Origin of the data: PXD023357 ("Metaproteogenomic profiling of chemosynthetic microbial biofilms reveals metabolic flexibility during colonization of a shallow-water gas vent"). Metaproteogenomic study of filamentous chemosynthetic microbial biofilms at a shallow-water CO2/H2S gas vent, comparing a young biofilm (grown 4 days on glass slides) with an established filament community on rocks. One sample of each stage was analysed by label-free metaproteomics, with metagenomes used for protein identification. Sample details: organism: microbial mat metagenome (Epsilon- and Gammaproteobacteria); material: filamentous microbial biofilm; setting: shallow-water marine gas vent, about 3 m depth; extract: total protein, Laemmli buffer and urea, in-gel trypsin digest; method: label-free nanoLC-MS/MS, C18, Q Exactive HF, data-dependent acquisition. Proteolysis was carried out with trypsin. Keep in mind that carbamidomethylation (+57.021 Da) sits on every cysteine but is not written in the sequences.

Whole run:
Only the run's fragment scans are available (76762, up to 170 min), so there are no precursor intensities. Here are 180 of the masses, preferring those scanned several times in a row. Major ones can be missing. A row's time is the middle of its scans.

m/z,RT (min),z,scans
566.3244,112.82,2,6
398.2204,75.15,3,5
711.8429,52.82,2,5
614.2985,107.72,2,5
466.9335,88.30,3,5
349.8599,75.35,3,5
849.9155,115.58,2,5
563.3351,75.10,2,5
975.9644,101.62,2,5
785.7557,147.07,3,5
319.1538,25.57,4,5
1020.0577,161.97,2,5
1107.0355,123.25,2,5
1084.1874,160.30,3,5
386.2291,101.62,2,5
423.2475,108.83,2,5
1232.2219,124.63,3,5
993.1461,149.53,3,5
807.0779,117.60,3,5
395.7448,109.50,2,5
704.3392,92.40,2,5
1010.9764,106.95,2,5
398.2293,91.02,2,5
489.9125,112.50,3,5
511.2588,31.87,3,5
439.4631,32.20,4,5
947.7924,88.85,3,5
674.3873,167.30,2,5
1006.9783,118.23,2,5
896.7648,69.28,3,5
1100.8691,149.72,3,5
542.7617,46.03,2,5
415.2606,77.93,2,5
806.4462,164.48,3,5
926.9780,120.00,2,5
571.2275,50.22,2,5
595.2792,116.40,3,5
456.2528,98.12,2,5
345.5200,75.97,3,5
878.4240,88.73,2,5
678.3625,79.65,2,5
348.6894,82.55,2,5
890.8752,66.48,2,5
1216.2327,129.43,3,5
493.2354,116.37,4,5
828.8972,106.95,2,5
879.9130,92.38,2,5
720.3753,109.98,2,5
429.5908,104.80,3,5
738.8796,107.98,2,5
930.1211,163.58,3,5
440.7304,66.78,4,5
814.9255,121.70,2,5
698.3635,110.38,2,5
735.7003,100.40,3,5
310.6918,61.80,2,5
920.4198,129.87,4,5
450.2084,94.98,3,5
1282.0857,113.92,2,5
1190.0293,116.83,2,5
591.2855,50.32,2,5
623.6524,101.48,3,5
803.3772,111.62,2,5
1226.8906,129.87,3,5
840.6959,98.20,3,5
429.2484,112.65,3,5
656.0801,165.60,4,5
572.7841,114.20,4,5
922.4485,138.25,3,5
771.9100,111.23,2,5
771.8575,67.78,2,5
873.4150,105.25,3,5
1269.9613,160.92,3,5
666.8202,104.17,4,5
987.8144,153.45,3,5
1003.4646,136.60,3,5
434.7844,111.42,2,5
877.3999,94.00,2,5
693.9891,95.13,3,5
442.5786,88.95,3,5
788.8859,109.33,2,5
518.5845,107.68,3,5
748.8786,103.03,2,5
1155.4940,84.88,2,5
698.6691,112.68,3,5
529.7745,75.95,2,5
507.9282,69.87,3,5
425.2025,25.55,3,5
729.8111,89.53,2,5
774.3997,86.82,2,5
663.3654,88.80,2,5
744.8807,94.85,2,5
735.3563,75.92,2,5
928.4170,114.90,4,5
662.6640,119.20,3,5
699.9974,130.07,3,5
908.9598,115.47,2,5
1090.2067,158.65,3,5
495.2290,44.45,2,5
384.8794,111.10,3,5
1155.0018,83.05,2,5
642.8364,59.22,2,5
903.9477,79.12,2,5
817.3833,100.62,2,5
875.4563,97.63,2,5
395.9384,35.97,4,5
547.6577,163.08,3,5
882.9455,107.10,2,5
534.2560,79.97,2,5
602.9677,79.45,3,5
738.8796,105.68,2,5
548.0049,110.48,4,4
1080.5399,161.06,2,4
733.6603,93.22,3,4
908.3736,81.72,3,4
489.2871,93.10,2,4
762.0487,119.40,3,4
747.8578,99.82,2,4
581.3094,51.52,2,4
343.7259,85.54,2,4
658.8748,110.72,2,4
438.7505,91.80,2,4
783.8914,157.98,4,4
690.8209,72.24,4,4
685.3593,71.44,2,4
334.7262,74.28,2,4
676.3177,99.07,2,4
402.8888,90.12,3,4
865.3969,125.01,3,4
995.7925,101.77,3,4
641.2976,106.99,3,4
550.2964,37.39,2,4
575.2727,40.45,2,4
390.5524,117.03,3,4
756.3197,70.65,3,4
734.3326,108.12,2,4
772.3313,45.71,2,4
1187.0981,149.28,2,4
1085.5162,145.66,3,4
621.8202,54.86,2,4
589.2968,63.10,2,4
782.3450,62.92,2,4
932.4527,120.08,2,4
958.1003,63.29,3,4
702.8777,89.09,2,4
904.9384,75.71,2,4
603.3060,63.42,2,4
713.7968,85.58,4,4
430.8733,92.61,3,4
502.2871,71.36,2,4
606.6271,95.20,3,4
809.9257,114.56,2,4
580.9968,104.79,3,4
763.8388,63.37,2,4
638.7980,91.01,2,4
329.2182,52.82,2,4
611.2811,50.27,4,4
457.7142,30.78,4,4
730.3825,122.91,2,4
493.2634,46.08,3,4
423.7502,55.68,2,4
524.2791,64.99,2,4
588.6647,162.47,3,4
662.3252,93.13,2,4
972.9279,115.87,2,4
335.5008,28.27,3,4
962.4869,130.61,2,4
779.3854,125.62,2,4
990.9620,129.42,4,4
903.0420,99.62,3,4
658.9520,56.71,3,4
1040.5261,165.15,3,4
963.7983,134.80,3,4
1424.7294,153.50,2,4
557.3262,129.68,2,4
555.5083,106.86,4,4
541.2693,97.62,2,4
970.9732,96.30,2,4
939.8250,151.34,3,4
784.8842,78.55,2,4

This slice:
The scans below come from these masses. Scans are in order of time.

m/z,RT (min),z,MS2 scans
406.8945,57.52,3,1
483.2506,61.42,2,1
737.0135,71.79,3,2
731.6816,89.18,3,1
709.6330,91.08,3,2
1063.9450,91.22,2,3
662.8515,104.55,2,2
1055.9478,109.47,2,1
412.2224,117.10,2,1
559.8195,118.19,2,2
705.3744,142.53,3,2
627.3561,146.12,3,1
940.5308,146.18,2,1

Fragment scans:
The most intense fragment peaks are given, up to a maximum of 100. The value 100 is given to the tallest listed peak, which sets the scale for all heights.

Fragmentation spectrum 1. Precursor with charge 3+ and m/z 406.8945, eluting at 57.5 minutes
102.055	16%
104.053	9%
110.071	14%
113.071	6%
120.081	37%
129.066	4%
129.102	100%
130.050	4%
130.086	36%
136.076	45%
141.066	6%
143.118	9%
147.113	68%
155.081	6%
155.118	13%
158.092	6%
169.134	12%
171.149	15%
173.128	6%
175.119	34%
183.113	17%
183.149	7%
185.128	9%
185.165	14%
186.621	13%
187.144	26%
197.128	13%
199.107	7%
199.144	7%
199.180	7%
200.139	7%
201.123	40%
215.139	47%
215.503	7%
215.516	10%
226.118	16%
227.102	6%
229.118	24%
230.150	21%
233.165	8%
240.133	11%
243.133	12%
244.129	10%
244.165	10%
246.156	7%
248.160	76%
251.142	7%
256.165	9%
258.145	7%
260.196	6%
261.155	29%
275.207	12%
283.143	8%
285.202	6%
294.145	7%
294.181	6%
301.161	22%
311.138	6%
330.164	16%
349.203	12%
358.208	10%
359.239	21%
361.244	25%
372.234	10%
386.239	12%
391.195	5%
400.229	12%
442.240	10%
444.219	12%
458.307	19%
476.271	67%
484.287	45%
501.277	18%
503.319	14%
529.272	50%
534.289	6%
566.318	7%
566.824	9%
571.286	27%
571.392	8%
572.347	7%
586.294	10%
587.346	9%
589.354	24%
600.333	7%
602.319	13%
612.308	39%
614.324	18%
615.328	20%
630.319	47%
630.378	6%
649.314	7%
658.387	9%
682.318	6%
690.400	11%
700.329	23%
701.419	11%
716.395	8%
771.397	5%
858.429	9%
Interpreted peaks: 129.102 = y(1)-H2O; 248.160 = y(2); 147.113 = y(1); 476.271 = y(4); 529.272 = b(5); 630.319 = b(6); 612.308 = b(6)-H2O; 130.086 = y(1)-NH3; 361.244 = y(3); 589.354 = y(5); 301.161 = b(3); 230.150 = y(2)-H2O; 501.277 = a(5); 330.164 = internal VET; 102.055 = imm. E; 400.229 = b(4); 690.400 = y(6); 442.240 = internal GRVE; 372.234 = a(4); 858.429 = b(8); 566.824 = y(10)^2+ isotope; 566.318 = y(10)^2+
Leading candidate: SGRVETLDITK (very high, 99%)

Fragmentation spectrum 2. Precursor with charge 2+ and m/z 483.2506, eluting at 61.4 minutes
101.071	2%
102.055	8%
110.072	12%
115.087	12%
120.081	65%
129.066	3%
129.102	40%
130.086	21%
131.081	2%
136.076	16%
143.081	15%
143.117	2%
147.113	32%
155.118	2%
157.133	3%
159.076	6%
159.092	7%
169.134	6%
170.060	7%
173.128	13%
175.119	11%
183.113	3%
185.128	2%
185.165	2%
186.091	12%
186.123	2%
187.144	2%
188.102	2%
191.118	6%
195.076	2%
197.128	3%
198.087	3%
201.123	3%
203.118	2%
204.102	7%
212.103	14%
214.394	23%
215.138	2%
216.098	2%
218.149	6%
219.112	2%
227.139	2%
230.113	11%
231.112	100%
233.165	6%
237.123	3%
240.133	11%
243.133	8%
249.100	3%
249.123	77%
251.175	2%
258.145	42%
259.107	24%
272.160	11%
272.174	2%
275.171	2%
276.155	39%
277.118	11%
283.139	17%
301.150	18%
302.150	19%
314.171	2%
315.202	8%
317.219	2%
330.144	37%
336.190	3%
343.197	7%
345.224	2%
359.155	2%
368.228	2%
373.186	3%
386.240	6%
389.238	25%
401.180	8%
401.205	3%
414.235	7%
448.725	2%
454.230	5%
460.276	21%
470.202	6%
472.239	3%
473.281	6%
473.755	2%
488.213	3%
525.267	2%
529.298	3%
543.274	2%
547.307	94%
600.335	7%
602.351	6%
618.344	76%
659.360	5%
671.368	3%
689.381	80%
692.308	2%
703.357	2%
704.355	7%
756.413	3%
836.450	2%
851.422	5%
Interpreted peaks: 547.307 = y(5); 689.381 = y(7); 249.123 = a(2); 618.344 = y(6); 120.081 = imm. F; 258.145 = y(2)-H2O; 129.102 = y(1)-H2O; 276.155 = y(2); 330.144 = b(3)-H2O; 147.113 = y(1); 389.238 = y(3); 259.107 = b(2)-H2O; 460.276 = y(4); 130.086 = y(1)-NH3; 301.150 = internal AASA; 143.081 = internal AA; 212.103 = internal AAS-H2O; 115.087 = internal AA-CO; 272.160 = internal SAI; 277.118 = b(2); 230.113 = internal AAS; 243.133 = internal IE; 102.055 = a(1); 401.180 = b(4)-H2O; 343.197 = internal ASAI; 600.335 = y(6)-H2O; 159.076 = internal AS; 191.118 = internal FA-CO; 529.298 = y(5)-H2O; 157.133 = internal AI-CO; 671.368 = y(7)-H2O; 336.190 = y(7)-H2O^2+; 488.213 = b(5)-H2O; 401.205 = internal SAIE; 836.450 = y(8); 185.128 = internal AI; 314.171 = internal AIE; 131.081 = internal AS-CO; 219.112 = internal FA; 215.138 = internal IE-CO
Leading candidate: EFAASAIEK (very high, 99%)

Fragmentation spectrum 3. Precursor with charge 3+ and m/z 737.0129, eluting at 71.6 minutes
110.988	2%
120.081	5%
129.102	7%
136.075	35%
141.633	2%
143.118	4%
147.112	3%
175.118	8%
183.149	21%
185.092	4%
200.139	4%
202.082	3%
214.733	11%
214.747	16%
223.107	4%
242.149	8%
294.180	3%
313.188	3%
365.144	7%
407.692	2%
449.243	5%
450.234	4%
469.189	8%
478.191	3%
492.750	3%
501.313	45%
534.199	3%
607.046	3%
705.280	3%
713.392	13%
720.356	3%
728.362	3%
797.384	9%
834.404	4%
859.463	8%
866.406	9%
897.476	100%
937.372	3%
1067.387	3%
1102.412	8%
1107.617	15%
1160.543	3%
Interpreted peaks: 897.476 = y(8); 501.313 = y(4); 136.075 = imm. Y; 1107.617 = y(10); 713.392 = y(6); 866.406 = y(15)^2+; 175.118 = y(1); 1102.412 = b(9); 365.144 = b(3); 449.243 = y(8)^2+; 834.404 = y(15)-CH4SO^2+; 185.092 = internal PS; 223.107 = a(2); 728.362 = y(13)^2+; 937.372 = b(8)-H2O; 202.082 = internal SN
Leading candidate: YSNIEM(ox)NSM(ox)PLPSPDPTKR (high, 90%)

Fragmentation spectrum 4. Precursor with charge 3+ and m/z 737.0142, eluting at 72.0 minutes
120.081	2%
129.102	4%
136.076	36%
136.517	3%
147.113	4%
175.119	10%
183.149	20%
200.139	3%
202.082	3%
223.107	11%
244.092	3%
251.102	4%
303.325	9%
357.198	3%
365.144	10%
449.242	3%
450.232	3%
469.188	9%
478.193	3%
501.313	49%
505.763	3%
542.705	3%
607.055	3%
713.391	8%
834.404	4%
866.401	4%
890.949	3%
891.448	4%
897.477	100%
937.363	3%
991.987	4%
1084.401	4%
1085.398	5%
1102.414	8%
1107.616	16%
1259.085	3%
The same precursor as scan 3 and at about the same time. The peaks in common include scan 3's b(9), y(1), y(4), y(6), y(8), y(8)^2+, y(10) and y(15)^2+.
Interpreted peaks: 897.477 = y(8); 501.313 = y(4); 136.076 = imm. Y; 1107.616 = y(10); 223.107 = a(2); 175.119 = y(1); 365.144 = b(3); 1102.414 = b(9); 713.391 = y(6); 1085.398 = b(9)-NH3; 866.401 = y(15)^2+; 834.404 = y(15)-CH4SO^2+; 1084.401 = b(9)-H2O; 251.102 = b(2); 449.242 = y(8)^2+; 937.363 = b(8)-H2O; 357.198 = y(6)^2+; 202.082 = internal SN
Leading candidate: YSNIEM(ox)NSM(ox)PLPSPDPTKR (high, 90%)

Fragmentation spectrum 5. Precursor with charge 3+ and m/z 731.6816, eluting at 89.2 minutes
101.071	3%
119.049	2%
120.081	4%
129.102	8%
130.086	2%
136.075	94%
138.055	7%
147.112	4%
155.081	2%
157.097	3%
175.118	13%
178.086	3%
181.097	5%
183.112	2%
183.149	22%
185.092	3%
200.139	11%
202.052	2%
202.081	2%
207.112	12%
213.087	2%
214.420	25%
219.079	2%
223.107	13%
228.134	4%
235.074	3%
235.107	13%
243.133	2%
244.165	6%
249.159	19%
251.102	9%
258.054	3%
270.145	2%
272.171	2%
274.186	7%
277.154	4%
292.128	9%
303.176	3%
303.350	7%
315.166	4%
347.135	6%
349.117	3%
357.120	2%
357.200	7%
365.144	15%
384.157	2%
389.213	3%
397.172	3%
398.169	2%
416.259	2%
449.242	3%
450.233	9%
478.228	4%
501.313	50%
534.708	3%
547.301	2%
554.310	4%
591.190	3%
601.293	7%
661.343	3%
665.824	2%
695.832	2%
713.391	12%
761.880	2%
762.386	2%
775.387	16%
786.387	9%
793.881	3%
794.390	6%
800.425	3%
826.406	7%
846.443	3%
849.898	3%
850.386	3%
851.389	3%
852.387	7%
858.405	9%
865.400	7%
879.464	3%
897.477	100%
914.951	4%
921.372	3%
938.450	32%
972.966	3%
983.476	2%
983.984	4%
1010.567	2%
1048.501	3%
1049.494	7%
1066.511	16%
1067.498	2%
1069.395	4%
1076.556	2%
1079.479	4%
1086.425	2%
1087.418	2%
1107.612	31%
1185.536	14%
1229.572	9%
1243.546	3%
Compared with scan 3, this peptide measures about 15.99 Da lighter. Shared peaks include scan 3's b(3), y(1), y(4), y(6), y(8), y(8)^2+ and y(10). Moved by the same mass, divided by the ion's charge: that scan's b(9) to 1086.425, y(15)^2+ to 858.405.
Interpreted peaks: 897.477 = y(8); 136.075 = imm. Y; 501.313 = y(4); 1107.612 = y(10); 365.144 = b(3); 175.118 = y(1); 223.107 = a(2); 713.391 = y(6); 200.139 = internal NI-CO; 251.102 = b(2); 450.233 = a(4); 858.405 = y(15)^2+; 357.200 = y(6)^2+; 826.406 = y(15)-CH4SO^2+; 347.135 = b(3)-H2O; 228.134 = internal NI; 478.228 = b(4); 914.951 = y(16)^2+; 315.166 = internal SNI; 554.310 = y(10)^2+; 1069.395 = b(9)-NH3; 185.092 = internal PS; 397.172 = internal PSPD; 849.898 = y(15)-NH3^2+; 157.097 = internal PS-CO; 449.242 = y(8)^2+; 800.425 = y(7); 921.372 = b(8)-H2O; 349.117 = internal NSM(ox); 793.881 = y(14)^2+; 879.464 = y(8)-H2O; 235.074 = internal SM(ox); 213.087 = internal PD; 1010.567 = y(9); 1086.425 = b(9); 762.386 = y(14)-CH4SO^2+ isotope; 202.081 = internal SN; 761.880 = y(14)-CH4SO^2+; 243.133 = internal IE
Leading candidate: YSNIEMNSM(ox)PLPSPDPTKR (moderate, 80%); alternatively YSNIEM(ox)NSMPLPSPDPTKR (very low, 20%)

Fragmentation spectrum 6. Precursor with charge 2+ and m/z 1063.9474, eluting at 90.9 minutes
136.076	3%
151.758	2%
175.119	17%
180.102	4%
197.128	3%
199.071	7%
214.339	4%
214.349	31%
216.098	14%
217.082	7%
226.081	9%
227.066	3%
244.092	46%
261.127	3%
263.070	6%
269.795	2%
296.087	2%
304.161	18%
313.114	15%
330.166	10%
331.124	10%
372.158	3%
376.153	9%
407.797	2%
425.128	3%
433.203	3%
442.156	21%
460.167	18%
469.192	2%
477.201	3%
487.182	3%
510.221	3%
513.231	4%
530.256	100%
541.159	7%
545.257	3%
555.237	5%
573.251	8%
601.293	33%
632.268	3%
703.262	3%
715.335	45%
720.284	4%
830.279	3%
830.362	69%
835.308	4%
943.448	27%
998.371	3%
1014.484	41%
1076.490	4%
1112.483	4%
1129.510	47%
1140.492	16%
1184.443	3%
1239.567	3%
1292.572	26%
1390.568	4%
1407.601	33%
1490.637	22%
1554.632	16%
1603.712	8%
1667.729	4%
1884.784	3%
Interpreted peaks: none
Leading candidate: not identified

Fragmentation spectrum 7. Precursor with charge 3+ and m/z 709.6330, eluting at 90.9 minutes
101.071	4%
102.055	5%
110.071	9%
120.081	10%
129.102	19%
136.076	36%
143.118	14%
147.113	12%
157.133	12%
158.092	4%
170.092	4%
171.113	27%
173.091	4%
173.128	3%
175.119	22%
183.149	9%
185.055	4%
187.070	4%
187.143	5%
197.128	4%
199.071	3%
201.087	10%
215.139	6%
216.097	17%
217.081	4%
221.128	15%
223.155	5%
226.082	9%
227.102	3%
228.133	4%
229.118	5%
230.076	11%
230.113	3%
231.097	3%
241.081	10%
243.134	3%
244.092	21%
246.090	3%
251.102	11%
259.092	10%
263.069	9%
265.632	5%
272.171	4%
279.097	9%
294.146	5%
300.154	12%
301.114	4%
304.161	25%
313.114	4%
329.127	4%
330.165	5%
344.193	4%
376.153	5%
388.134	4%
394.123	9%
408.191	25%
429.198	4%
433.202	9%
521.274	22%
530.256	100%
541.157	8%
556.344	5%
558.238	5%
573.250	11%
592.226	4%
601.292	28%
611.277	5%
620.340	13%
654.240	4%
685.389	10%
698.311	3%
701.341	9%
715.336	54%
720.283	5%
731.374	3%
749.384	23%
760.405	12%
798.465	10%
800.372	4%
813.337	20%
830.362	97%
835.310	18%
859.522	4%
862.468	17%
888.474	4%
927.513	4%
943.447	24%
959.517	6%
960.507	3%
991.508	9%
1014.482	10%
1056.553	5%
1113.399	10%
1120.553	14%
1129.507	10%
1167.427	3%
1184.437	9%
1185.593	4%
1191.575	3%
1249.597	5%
Interpreted peaks: none
Leading candidate: no peptide assigned

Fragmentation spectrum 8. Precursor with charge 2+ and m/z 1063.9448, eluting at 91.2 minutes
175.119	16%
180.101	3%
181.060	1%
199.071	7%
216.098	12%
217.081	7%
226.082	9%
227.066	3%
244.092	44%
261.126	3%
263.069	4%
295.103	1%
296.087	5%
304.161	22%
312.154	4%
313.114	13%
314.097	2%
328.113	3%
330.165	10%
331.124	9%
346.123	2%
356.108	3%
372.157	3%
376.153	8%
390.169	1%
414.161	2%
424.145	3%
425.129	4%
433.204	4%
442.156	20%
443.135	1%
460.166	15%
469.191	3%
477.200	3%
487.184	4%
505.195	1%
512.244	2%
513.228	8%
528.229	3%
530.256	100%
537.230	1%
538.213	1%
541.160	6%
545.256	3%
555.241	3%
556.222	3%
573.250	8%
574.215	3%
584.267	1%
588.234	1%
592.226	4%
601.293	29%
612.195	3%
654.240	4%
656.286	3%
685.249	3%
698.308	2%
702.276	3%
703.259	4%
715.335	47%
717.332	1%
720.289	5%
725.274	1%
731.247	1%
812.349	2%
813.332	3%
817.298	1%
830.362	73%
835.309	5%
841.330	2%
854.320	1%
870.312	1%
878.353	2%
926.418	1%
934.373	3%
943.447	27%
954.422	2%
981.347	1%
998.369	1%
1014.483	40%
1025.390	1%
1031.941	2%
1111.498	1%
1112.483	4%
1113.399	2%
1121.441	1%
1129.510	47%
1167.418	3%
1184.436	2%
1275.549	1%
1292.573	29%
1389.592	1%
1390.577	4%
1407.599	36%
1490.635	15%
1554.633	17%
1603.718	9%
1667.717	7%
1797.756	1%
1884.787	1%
Interpreted peaks: none
Leading candidate: no peptide assigned

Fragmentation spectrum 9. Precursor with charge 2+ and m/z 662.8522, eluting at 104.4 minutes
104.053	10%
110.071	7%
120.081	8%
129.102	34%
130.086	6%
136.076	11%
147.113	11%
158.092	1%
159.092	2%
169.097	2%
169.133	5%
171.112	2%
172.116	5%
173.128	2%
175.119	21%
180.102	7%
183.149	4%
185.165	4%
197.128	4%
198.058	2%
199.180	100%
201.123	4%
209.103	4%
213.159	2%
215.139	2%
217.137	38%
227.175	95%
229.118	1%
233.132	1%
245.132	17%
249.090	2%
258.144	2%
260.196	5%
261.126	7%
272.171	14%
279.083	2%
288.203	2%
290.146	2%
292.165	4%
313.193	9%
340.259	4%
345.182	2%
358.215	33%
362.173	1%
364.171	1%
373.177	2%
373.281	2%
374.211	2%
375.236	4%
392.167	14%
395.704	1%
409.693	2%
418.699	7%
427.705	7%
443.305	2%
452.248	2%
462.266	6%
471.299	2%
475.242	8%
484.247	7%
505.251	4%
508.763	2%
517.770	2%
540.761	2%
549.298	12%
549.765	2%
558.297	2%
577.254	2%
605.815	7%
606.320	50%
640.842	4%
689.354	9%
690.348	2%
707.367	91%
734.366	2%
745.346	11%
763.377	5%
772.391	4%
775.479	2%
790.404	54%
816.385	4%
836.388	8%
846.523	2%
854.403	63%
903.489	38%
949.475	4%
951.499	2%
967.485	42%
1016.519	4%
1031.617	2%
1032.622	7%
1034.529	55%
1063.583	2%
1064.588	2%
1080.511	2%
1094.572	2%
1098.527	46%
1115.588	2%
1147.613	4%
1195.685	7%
Interpreted peaks: 199.180 = a(2); 227.175 = b(2); 707.367 = y(7); 854.403 = y(8); 1034.529 = y(10)-CH4SO; 790.404 = y(8)-CH4SO; 606.320 = y(6); 1098.527 = y(10); 967.485 = y(9); 903.489 = y(9)-CH4SO; 217.137 = internal IM-CO; 358.215 = b(3); 175.119 = y(1); 245.132 = internal IM; 392.167 = internal MLM(ox); 549.298 = y(5); 104.053 = imm. M; 689.354 = y(7)-H2O; 475.242 = y(9)-H2O^2+; 836.388 = y(8)-H2O; 261.126 = internal LM(ox); 484.247 = y(9)^2+; 418.699 = y(8)-H2O^2+; 427.705 = y(8)^2+; 462.266 = y(4); 505.251 = internal IMLM(ox); 949.475 = y(9)-H2O; 375.236 = y(3); 1147.613 = y(11)-CH4SO; 201.123 = internal SI; 452.248 = y(9)-CH4SO^2+; 249.090 = internal M(ox)T; 517.770 = y(10)-CH4SO^2+; 540.761 = y(10)-H2O^2+; 173.128 = internal SI-CO; 288.203 = y(2); 471.299 = b(4); 1080.511 = y(10)-H2O; 443.305 = a(4); 345.182 = y(7)-H2O^2+; 549.765 = y(10)^2+; 395.704 = y(8)-CH4SO^2+; 233.132 = internal LM(ox)-CO; 362.173 = internal LM(ox)T; 158.092 = y(1)-NH3
Leading candidate: LIMLM(ox)TGSSSIR (very high, 99%)

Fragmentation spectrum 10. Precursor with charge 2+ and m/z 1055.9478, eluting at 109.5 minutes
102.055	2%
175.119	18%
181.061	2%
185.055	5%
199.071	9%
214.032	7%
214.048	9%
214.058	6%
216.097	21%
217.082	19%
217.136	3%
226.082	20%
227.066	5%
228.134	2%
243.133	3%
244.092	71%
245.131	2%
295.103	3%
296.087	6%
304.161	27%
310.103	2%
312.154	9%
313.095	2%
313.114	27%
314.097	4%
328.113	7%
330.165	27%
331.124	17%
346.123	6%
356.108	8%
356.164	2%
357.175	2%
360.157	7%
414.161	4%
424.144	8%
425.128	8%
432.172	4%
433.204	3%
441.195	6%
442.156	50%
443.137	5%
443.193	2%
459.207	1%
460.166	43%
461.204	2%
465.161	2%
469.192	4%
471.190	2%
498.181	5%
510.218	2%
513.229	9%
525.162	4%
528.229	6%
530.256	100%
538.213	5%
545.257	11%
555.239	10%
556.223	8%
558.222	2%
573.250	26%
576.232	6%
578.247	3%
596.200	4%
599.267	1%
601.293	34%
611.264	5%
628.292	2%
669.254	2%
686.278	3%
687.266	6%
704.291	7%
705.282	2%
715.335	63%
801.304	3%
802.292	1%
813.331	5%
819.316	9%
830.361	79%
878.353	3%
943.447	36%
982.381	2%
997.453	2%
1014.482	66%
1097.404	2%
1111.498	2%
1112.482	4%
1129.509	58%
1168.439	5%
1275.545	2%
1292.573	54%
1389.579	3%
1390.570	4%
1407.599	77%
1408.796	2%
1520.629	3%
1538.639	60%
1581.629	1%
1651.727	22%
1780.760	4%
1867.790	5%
Interpreted peaks: none
Leading candidate: no peptide assigned

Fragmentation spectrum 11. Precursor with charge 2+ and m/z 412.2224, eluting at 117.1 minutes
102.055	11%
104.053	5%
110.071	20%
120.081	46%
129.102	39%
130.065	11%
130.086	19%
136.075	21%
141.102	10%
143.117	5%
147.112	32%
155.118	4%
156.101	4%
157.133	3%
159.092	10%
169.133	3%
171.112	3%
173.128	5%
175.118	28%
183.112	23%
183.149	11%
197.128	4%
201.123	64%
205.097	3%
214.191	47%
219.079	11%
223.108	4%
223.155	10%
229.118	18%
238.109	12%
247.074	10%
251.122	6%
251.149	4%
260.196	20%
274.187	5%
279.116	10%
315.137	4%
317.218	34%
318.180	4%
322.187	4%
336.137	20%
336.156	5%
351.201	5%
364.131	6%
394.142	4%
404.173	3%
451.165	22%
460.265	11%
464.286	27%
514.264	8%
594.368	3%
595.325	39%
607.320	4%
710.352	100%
Interpreted peaks: 710.352 = y(6); 201.123 = a(2); 120.081 = imm. F; 129.102 = y(1)-H2O; 595.325 = y(5); 317.218 = y(3); 147.112 = y(1); 464.286 = y(4); 451.165 = internal DMFG; 336.137 = internal MFG; 260.196 = y(2); 130.086 = y(1)-NH3; 229.118 = b(2); 219.079 = internal DM-CO; 247.074 = internal DM; 279.116 = internal MF; 251.122 = internal MF-CO; 104.053 = imm. M; 143.117 = internal GI-CO; 318.180 = internal FGI; 394.142 = internal DMF; 205.097 = internal FG; 171.112 = internal GI
Leading candidate: IDMFGIK (very high, 98%)

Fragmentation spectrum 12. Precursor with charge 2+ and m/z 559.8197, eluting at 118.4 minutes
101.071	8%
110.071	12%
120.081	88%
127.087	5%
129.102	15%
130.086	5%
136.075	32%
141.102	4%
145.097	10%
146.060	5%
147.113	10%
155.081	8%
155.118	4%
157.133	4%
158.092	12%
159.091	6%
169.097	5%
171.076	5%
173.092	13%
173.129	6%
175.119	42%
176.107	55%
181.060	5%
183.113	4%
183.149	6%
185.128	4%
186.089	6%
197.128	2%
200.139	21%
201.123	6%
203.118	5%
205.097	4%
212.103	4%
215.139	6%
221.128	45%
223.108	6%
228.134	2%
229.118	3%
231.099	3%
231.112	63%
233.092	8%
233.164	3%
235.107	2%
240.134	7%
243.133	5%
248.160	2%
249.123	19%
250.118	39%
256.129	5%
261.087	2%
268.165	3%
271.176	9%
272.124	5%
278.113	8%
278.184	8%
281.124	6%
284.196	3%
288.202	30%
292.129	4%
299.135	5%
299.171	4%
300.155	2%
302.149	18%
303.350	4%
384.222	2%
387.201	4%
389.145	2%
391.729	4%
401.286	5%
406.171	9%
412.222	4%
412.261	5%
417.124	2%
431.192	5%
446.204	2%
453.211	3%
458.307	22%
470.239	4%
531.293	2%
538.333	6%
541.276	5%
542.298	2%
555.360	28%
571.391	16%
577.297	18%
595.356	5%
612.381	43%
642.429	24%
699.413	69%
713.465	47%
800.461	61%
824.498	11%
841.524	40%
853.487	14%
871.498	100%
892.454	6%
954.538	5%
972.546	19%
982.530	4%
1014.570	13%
Interpreted peaks: 713.465 = y(7); 175.119 = y(1); 841.524 = y(8); 250.118 = a(2); 136.075 = imm. Y; 288.202 = y(2); 642.429 = y(6); 458.307 = y(4); 571.391 = y(5); 158.092 = y(1)-NH3; 824.498 = y(8)-NH3; 406.171 = b(3); 271.176 = y(2)-NH3; 278.113 = b(2); 101.071 = imm. Q; 401.286 = y(3); 284.196 = internal LGI; 384.222 = internal QAAL; 261.087 = b(2)-NH3; 389.145 = b(3)-NH3
Leading candidate: NYQAALGILR (very high, 99%)

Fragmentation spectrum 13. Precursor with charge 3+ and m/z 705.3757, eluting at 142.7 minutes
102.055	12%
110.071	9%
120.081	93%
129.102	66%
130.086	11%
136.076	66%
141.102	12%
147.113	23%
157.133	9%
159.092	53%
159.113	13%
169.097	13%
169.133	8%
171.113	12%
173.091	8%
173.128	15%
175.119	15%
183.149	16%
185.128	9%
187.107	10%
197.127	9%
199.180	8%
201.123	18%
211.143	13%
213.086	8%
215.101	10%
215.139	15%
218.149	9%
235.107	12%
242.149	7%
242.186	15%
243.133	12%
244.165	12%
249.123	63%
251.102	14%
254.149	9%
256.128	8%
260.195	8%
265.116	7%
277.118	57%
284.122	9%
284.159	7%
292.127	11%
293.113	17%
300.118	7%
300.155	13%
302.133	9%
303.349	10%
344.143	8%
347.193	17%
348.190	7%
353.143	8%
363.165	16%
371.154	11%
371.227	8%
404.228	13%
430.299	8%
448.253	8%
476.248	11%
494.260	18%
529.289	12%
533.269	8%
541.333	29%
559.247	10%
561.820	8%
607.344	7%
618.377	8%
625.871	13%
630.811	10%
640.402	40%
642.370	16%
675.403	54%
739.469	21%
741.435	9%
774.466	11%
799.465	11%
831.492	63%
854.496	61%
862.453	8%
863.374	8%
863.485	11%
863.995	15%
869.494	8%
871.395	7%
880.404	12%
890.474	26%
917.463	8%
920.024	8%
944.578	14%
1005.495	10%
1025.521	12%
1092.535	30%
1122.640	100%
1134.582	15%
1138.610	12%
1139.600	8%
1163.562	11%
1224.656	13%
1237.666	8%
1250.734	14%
Interpreted peaks: 120.081 = imm. F; 129.102 = y(1)-H2O; 854.496 = b(8); 159.092 = imm. W; 640.402 = b(6); 1092.535 = y(9); 541.333 = b(5); 890.474 = y(7); 147.113 = y(1); 739.469 = b(7); 494.260 = y(4); 347.193 = y(3); 242.186 = b(2); 300.155 = internal EAV; 102.055 = imm. E; 130.086 = y(1)-NH3; 476.248 = y(4)-H2O; 1163.562 = y(10); 371.154 = internal DPAS; 630.811 = y(11)^2+; 1005.495 = y(8); 284.122 = internal DPA; 371.227 = b(3); 256.128 = internal PAS; 607.344 = y(5)
Leading candidate: KLEAVVVDPASDWPLFAEK (very high, 98%)
Probable co-eluting peptide: FELGAYALKPGVQVIAPWR (3+), giving 175.119 = y(1); 277.118 = b(2); 529.289 = y(4); 642.370 = y(5); 741.435 = y(6); 869.494 = y(7); 1122.640 = y(10); 1250.734 = y(11)

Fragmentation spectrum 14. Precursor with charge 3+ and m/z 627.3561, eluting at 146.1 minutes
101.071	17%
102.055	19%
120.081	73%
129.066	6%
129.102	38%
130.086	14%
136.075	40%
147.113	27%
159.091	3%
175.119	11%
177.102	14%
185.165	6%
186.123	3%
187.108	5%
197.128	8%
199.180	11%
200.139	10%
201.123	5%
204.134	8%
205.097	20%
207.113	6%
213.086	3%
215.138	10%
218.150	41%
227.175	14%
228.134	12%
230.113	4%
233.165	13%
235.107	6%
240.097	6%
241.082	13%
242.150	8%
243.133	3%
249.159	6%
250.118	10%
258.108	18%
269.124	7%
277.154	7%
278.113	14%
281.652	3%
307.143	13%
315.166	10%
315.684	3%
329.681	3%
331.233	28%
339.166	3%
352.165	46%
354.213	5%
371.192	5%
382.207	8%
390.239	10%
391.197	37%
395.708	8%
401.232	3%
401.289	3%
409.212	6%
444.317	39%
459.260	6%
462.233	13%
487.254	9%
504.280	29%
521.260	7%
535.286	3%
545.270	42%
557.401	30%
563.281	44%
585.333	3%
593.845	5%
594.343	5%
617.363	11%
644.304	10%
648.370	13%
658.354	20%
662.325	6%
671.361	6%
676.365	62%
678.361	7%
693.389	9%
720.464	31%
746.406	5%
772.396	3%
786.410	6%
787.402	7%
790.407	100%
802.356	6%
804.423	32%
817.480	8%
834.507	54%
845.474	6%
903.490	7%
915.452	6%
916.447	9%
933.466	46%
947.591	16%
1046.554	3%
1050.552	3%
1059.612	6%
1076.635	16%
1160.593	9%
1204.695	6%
Interpreted peaks: 120.081 = imm. F; 676.365 = b(6); 834.507 = y(7); 933.466 = b(8); 563.281 = b(5); 545.270 = b(5)-H2O; 218.150 = y(2); 136.075 = imm. Y; 444.317 = y(4); 129.102 = y(1)-H2O; 391.197 = internal LNY; 804.423 = b(7); 720.464 = y(6); 557.401 = y(5); 504.280 = internal LNYL; 331.233 = y(3); 147.113 = y(1); 658.354 = b(6)-H2O; 102.055 = imm. E; 258.108 = internal QE; 101.071 = imm. Q; 1076.635 = y(9); 947.591 = y(8); 278.113 = internal NY; 227.175 = internal LL; 130.086 = y(1)-NH3; 462.233 = b(4); 648.370 = a(6); 228.134 = internal LN; 199.180 = internal LL-CO; 390.239 = internal YLL; 200.139 = y(2)-H2O; 215.138 = internal TI; 250.118 = internal NY-CO; 315.166 = b(3); 916.447 = b(8)-NH3; 1160.593 = b(10); 197.128 = internal TI-H2O; 817.480 = y(7)-NH3; 242.150 = internal IQ; 787.402 = b(7)-NH3; 277.154 = internal YL; 249.159 = internal YL-CO; 1059.612 = y(9)-NH3; 662.325 = b(11)^2+; 786.410 = b(7)-H2O; 240.097 = internal QE-H2O; 1204.695 = y(10); 915.452 = b(8)-H2O; 594.343 = y(10)-H2O^2+ isotope; 371.192 = internal IQE; 593.845 = y(10)-H2O^2+; 201.123 = y(2)-NH3; 230.113 = internal QE-CO; 329.681 = b(6)-H2O^2+; 1046.554 = b(9); 186.123 = b(2); 535.286 = a(5); 243.133 = internal EL
Leading candidate: KGEFTIQELNYLLIAK (very high, 99%)

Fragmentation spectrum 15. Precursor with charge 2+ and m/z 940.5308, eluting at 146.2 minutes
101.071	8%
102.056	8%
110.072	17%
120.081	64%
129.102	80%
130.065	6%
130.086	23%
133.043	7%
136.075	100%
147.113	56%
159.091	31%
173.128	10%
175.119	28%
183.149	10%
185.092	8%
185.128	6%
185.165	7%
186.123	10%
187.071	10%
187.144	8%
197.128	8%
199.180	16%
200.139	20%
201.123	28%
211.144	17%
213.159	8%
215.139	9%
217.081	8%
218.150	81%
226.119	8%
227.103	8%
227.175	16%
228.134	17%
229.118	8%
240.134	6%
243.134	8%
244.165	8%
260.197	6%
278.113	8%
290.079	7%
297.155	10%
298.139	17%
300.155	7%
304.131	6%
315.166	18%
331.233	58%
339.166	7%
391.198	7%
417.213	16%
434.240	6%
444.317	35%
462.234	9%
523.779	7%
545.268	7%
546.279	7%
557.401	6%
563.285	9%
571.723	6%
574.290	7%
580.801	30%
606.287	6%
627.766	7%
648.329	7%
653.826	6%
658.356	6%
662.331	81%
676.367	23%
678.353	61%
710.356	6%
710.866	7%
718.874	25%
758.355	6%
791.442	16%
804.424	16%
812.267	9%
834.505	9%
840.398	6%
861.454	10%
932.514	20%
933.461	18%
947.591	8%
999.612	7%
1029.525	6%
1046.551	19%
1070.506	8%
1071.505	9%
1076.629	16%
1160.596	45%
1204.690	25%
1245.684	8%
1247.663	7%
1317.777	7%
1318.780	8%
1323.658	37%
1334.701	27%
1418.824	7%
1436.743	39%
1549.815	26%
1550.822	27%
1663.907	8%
Same neutral mass as scan 14, at another charge and at about the same time. The peaks in common include scan 14's y(2), y(3), y(4), y(5), y(7), y(8), y(9) and y(10).
Interpreted peaks: 136.075 = imm. Y; 662.331 = b(11)^2+; 218.150 = y(2); 129.102 = y(1)-H2O; 120.081 = imm. F; 331.233 = y(3); 147.113 = y(1); 1160.596 = b(10); 1436.743 = b(12); 1323.658 = b(11); 444.317 = y(4); 580.801 = b(10)^2+; 201.123 = y(2)-NH3; 1550.822 = b(13) isotope; 1549.815 = b(13); 1204.690 = y(10); 718.874 = b(12)^2+; 130.086 = y(1)-NH3; 676.367 = b(6); 200.139 = y(2)-H2O; 1046.551 = b(9); 315.166 = b(3); 933.461 = b(8); 228.134 = internal LN; 298.139 = b(3)-NH3; 804.424 = b(7); 199.180 = internal LL-CO; 1076.629 = y(9); 227.175 = internal LL; 187.071 = internal GE; 297.155 = b(3)-H2O; 186.123 = b(2); 462.234 = b(4); 215.139 = internal TI; 563.285 = b(5); 834.505 = y(7); 101.071 = imm. Q; 102.056 = imm. E; 187.144 = internal TI-CO; 278.113 = internal NY; 947.591 = y(8); 243.134 = internal EL; 1318.780 = y(11) isotope; 197.128 = internal TI-H2O; 523.779 = b(9)^2+; 391.198 = internal LNY; 545.268 = b(5)-H2O; 1317.777 = y(11); 1418.824 = y(12); 434.240 = a(4); 557.401 = y(5); 185.128 = internal IA; 710.356 = b(12)-NH3^2+; 1029.525 = b(9)-NH3; 658.356 = b(6)-H2O
Leading candidate: KGEFTIQELNYLLIAK (very high, 99%)

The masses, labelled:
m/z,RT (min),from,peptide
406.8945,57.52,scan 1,SGRVETLDITK
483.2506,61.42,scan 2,EFAASAIEK
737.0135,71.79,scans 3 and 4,YSNIEM(ox)NSM(ox)PLPSPDPTKR
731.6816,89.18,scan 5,YSNIEMNSM(ox)PLPSPDPTKR (site uncertain)
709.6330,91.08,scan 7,unassigned
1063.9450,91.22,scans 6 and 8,unassigned
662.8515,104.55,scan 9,LIMLM(ox)TGSSSIR
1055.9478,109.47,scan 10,unassigned
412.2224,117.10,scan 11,IDMFGIK
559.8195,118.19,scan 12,NYQAALGILR
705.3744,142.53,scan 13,KLEAVVVDPASDWPLFAEK
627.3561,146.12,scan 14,KGEFTIQELNYLLIAK
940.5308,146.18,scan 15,KGEFTIQELNYLLIAK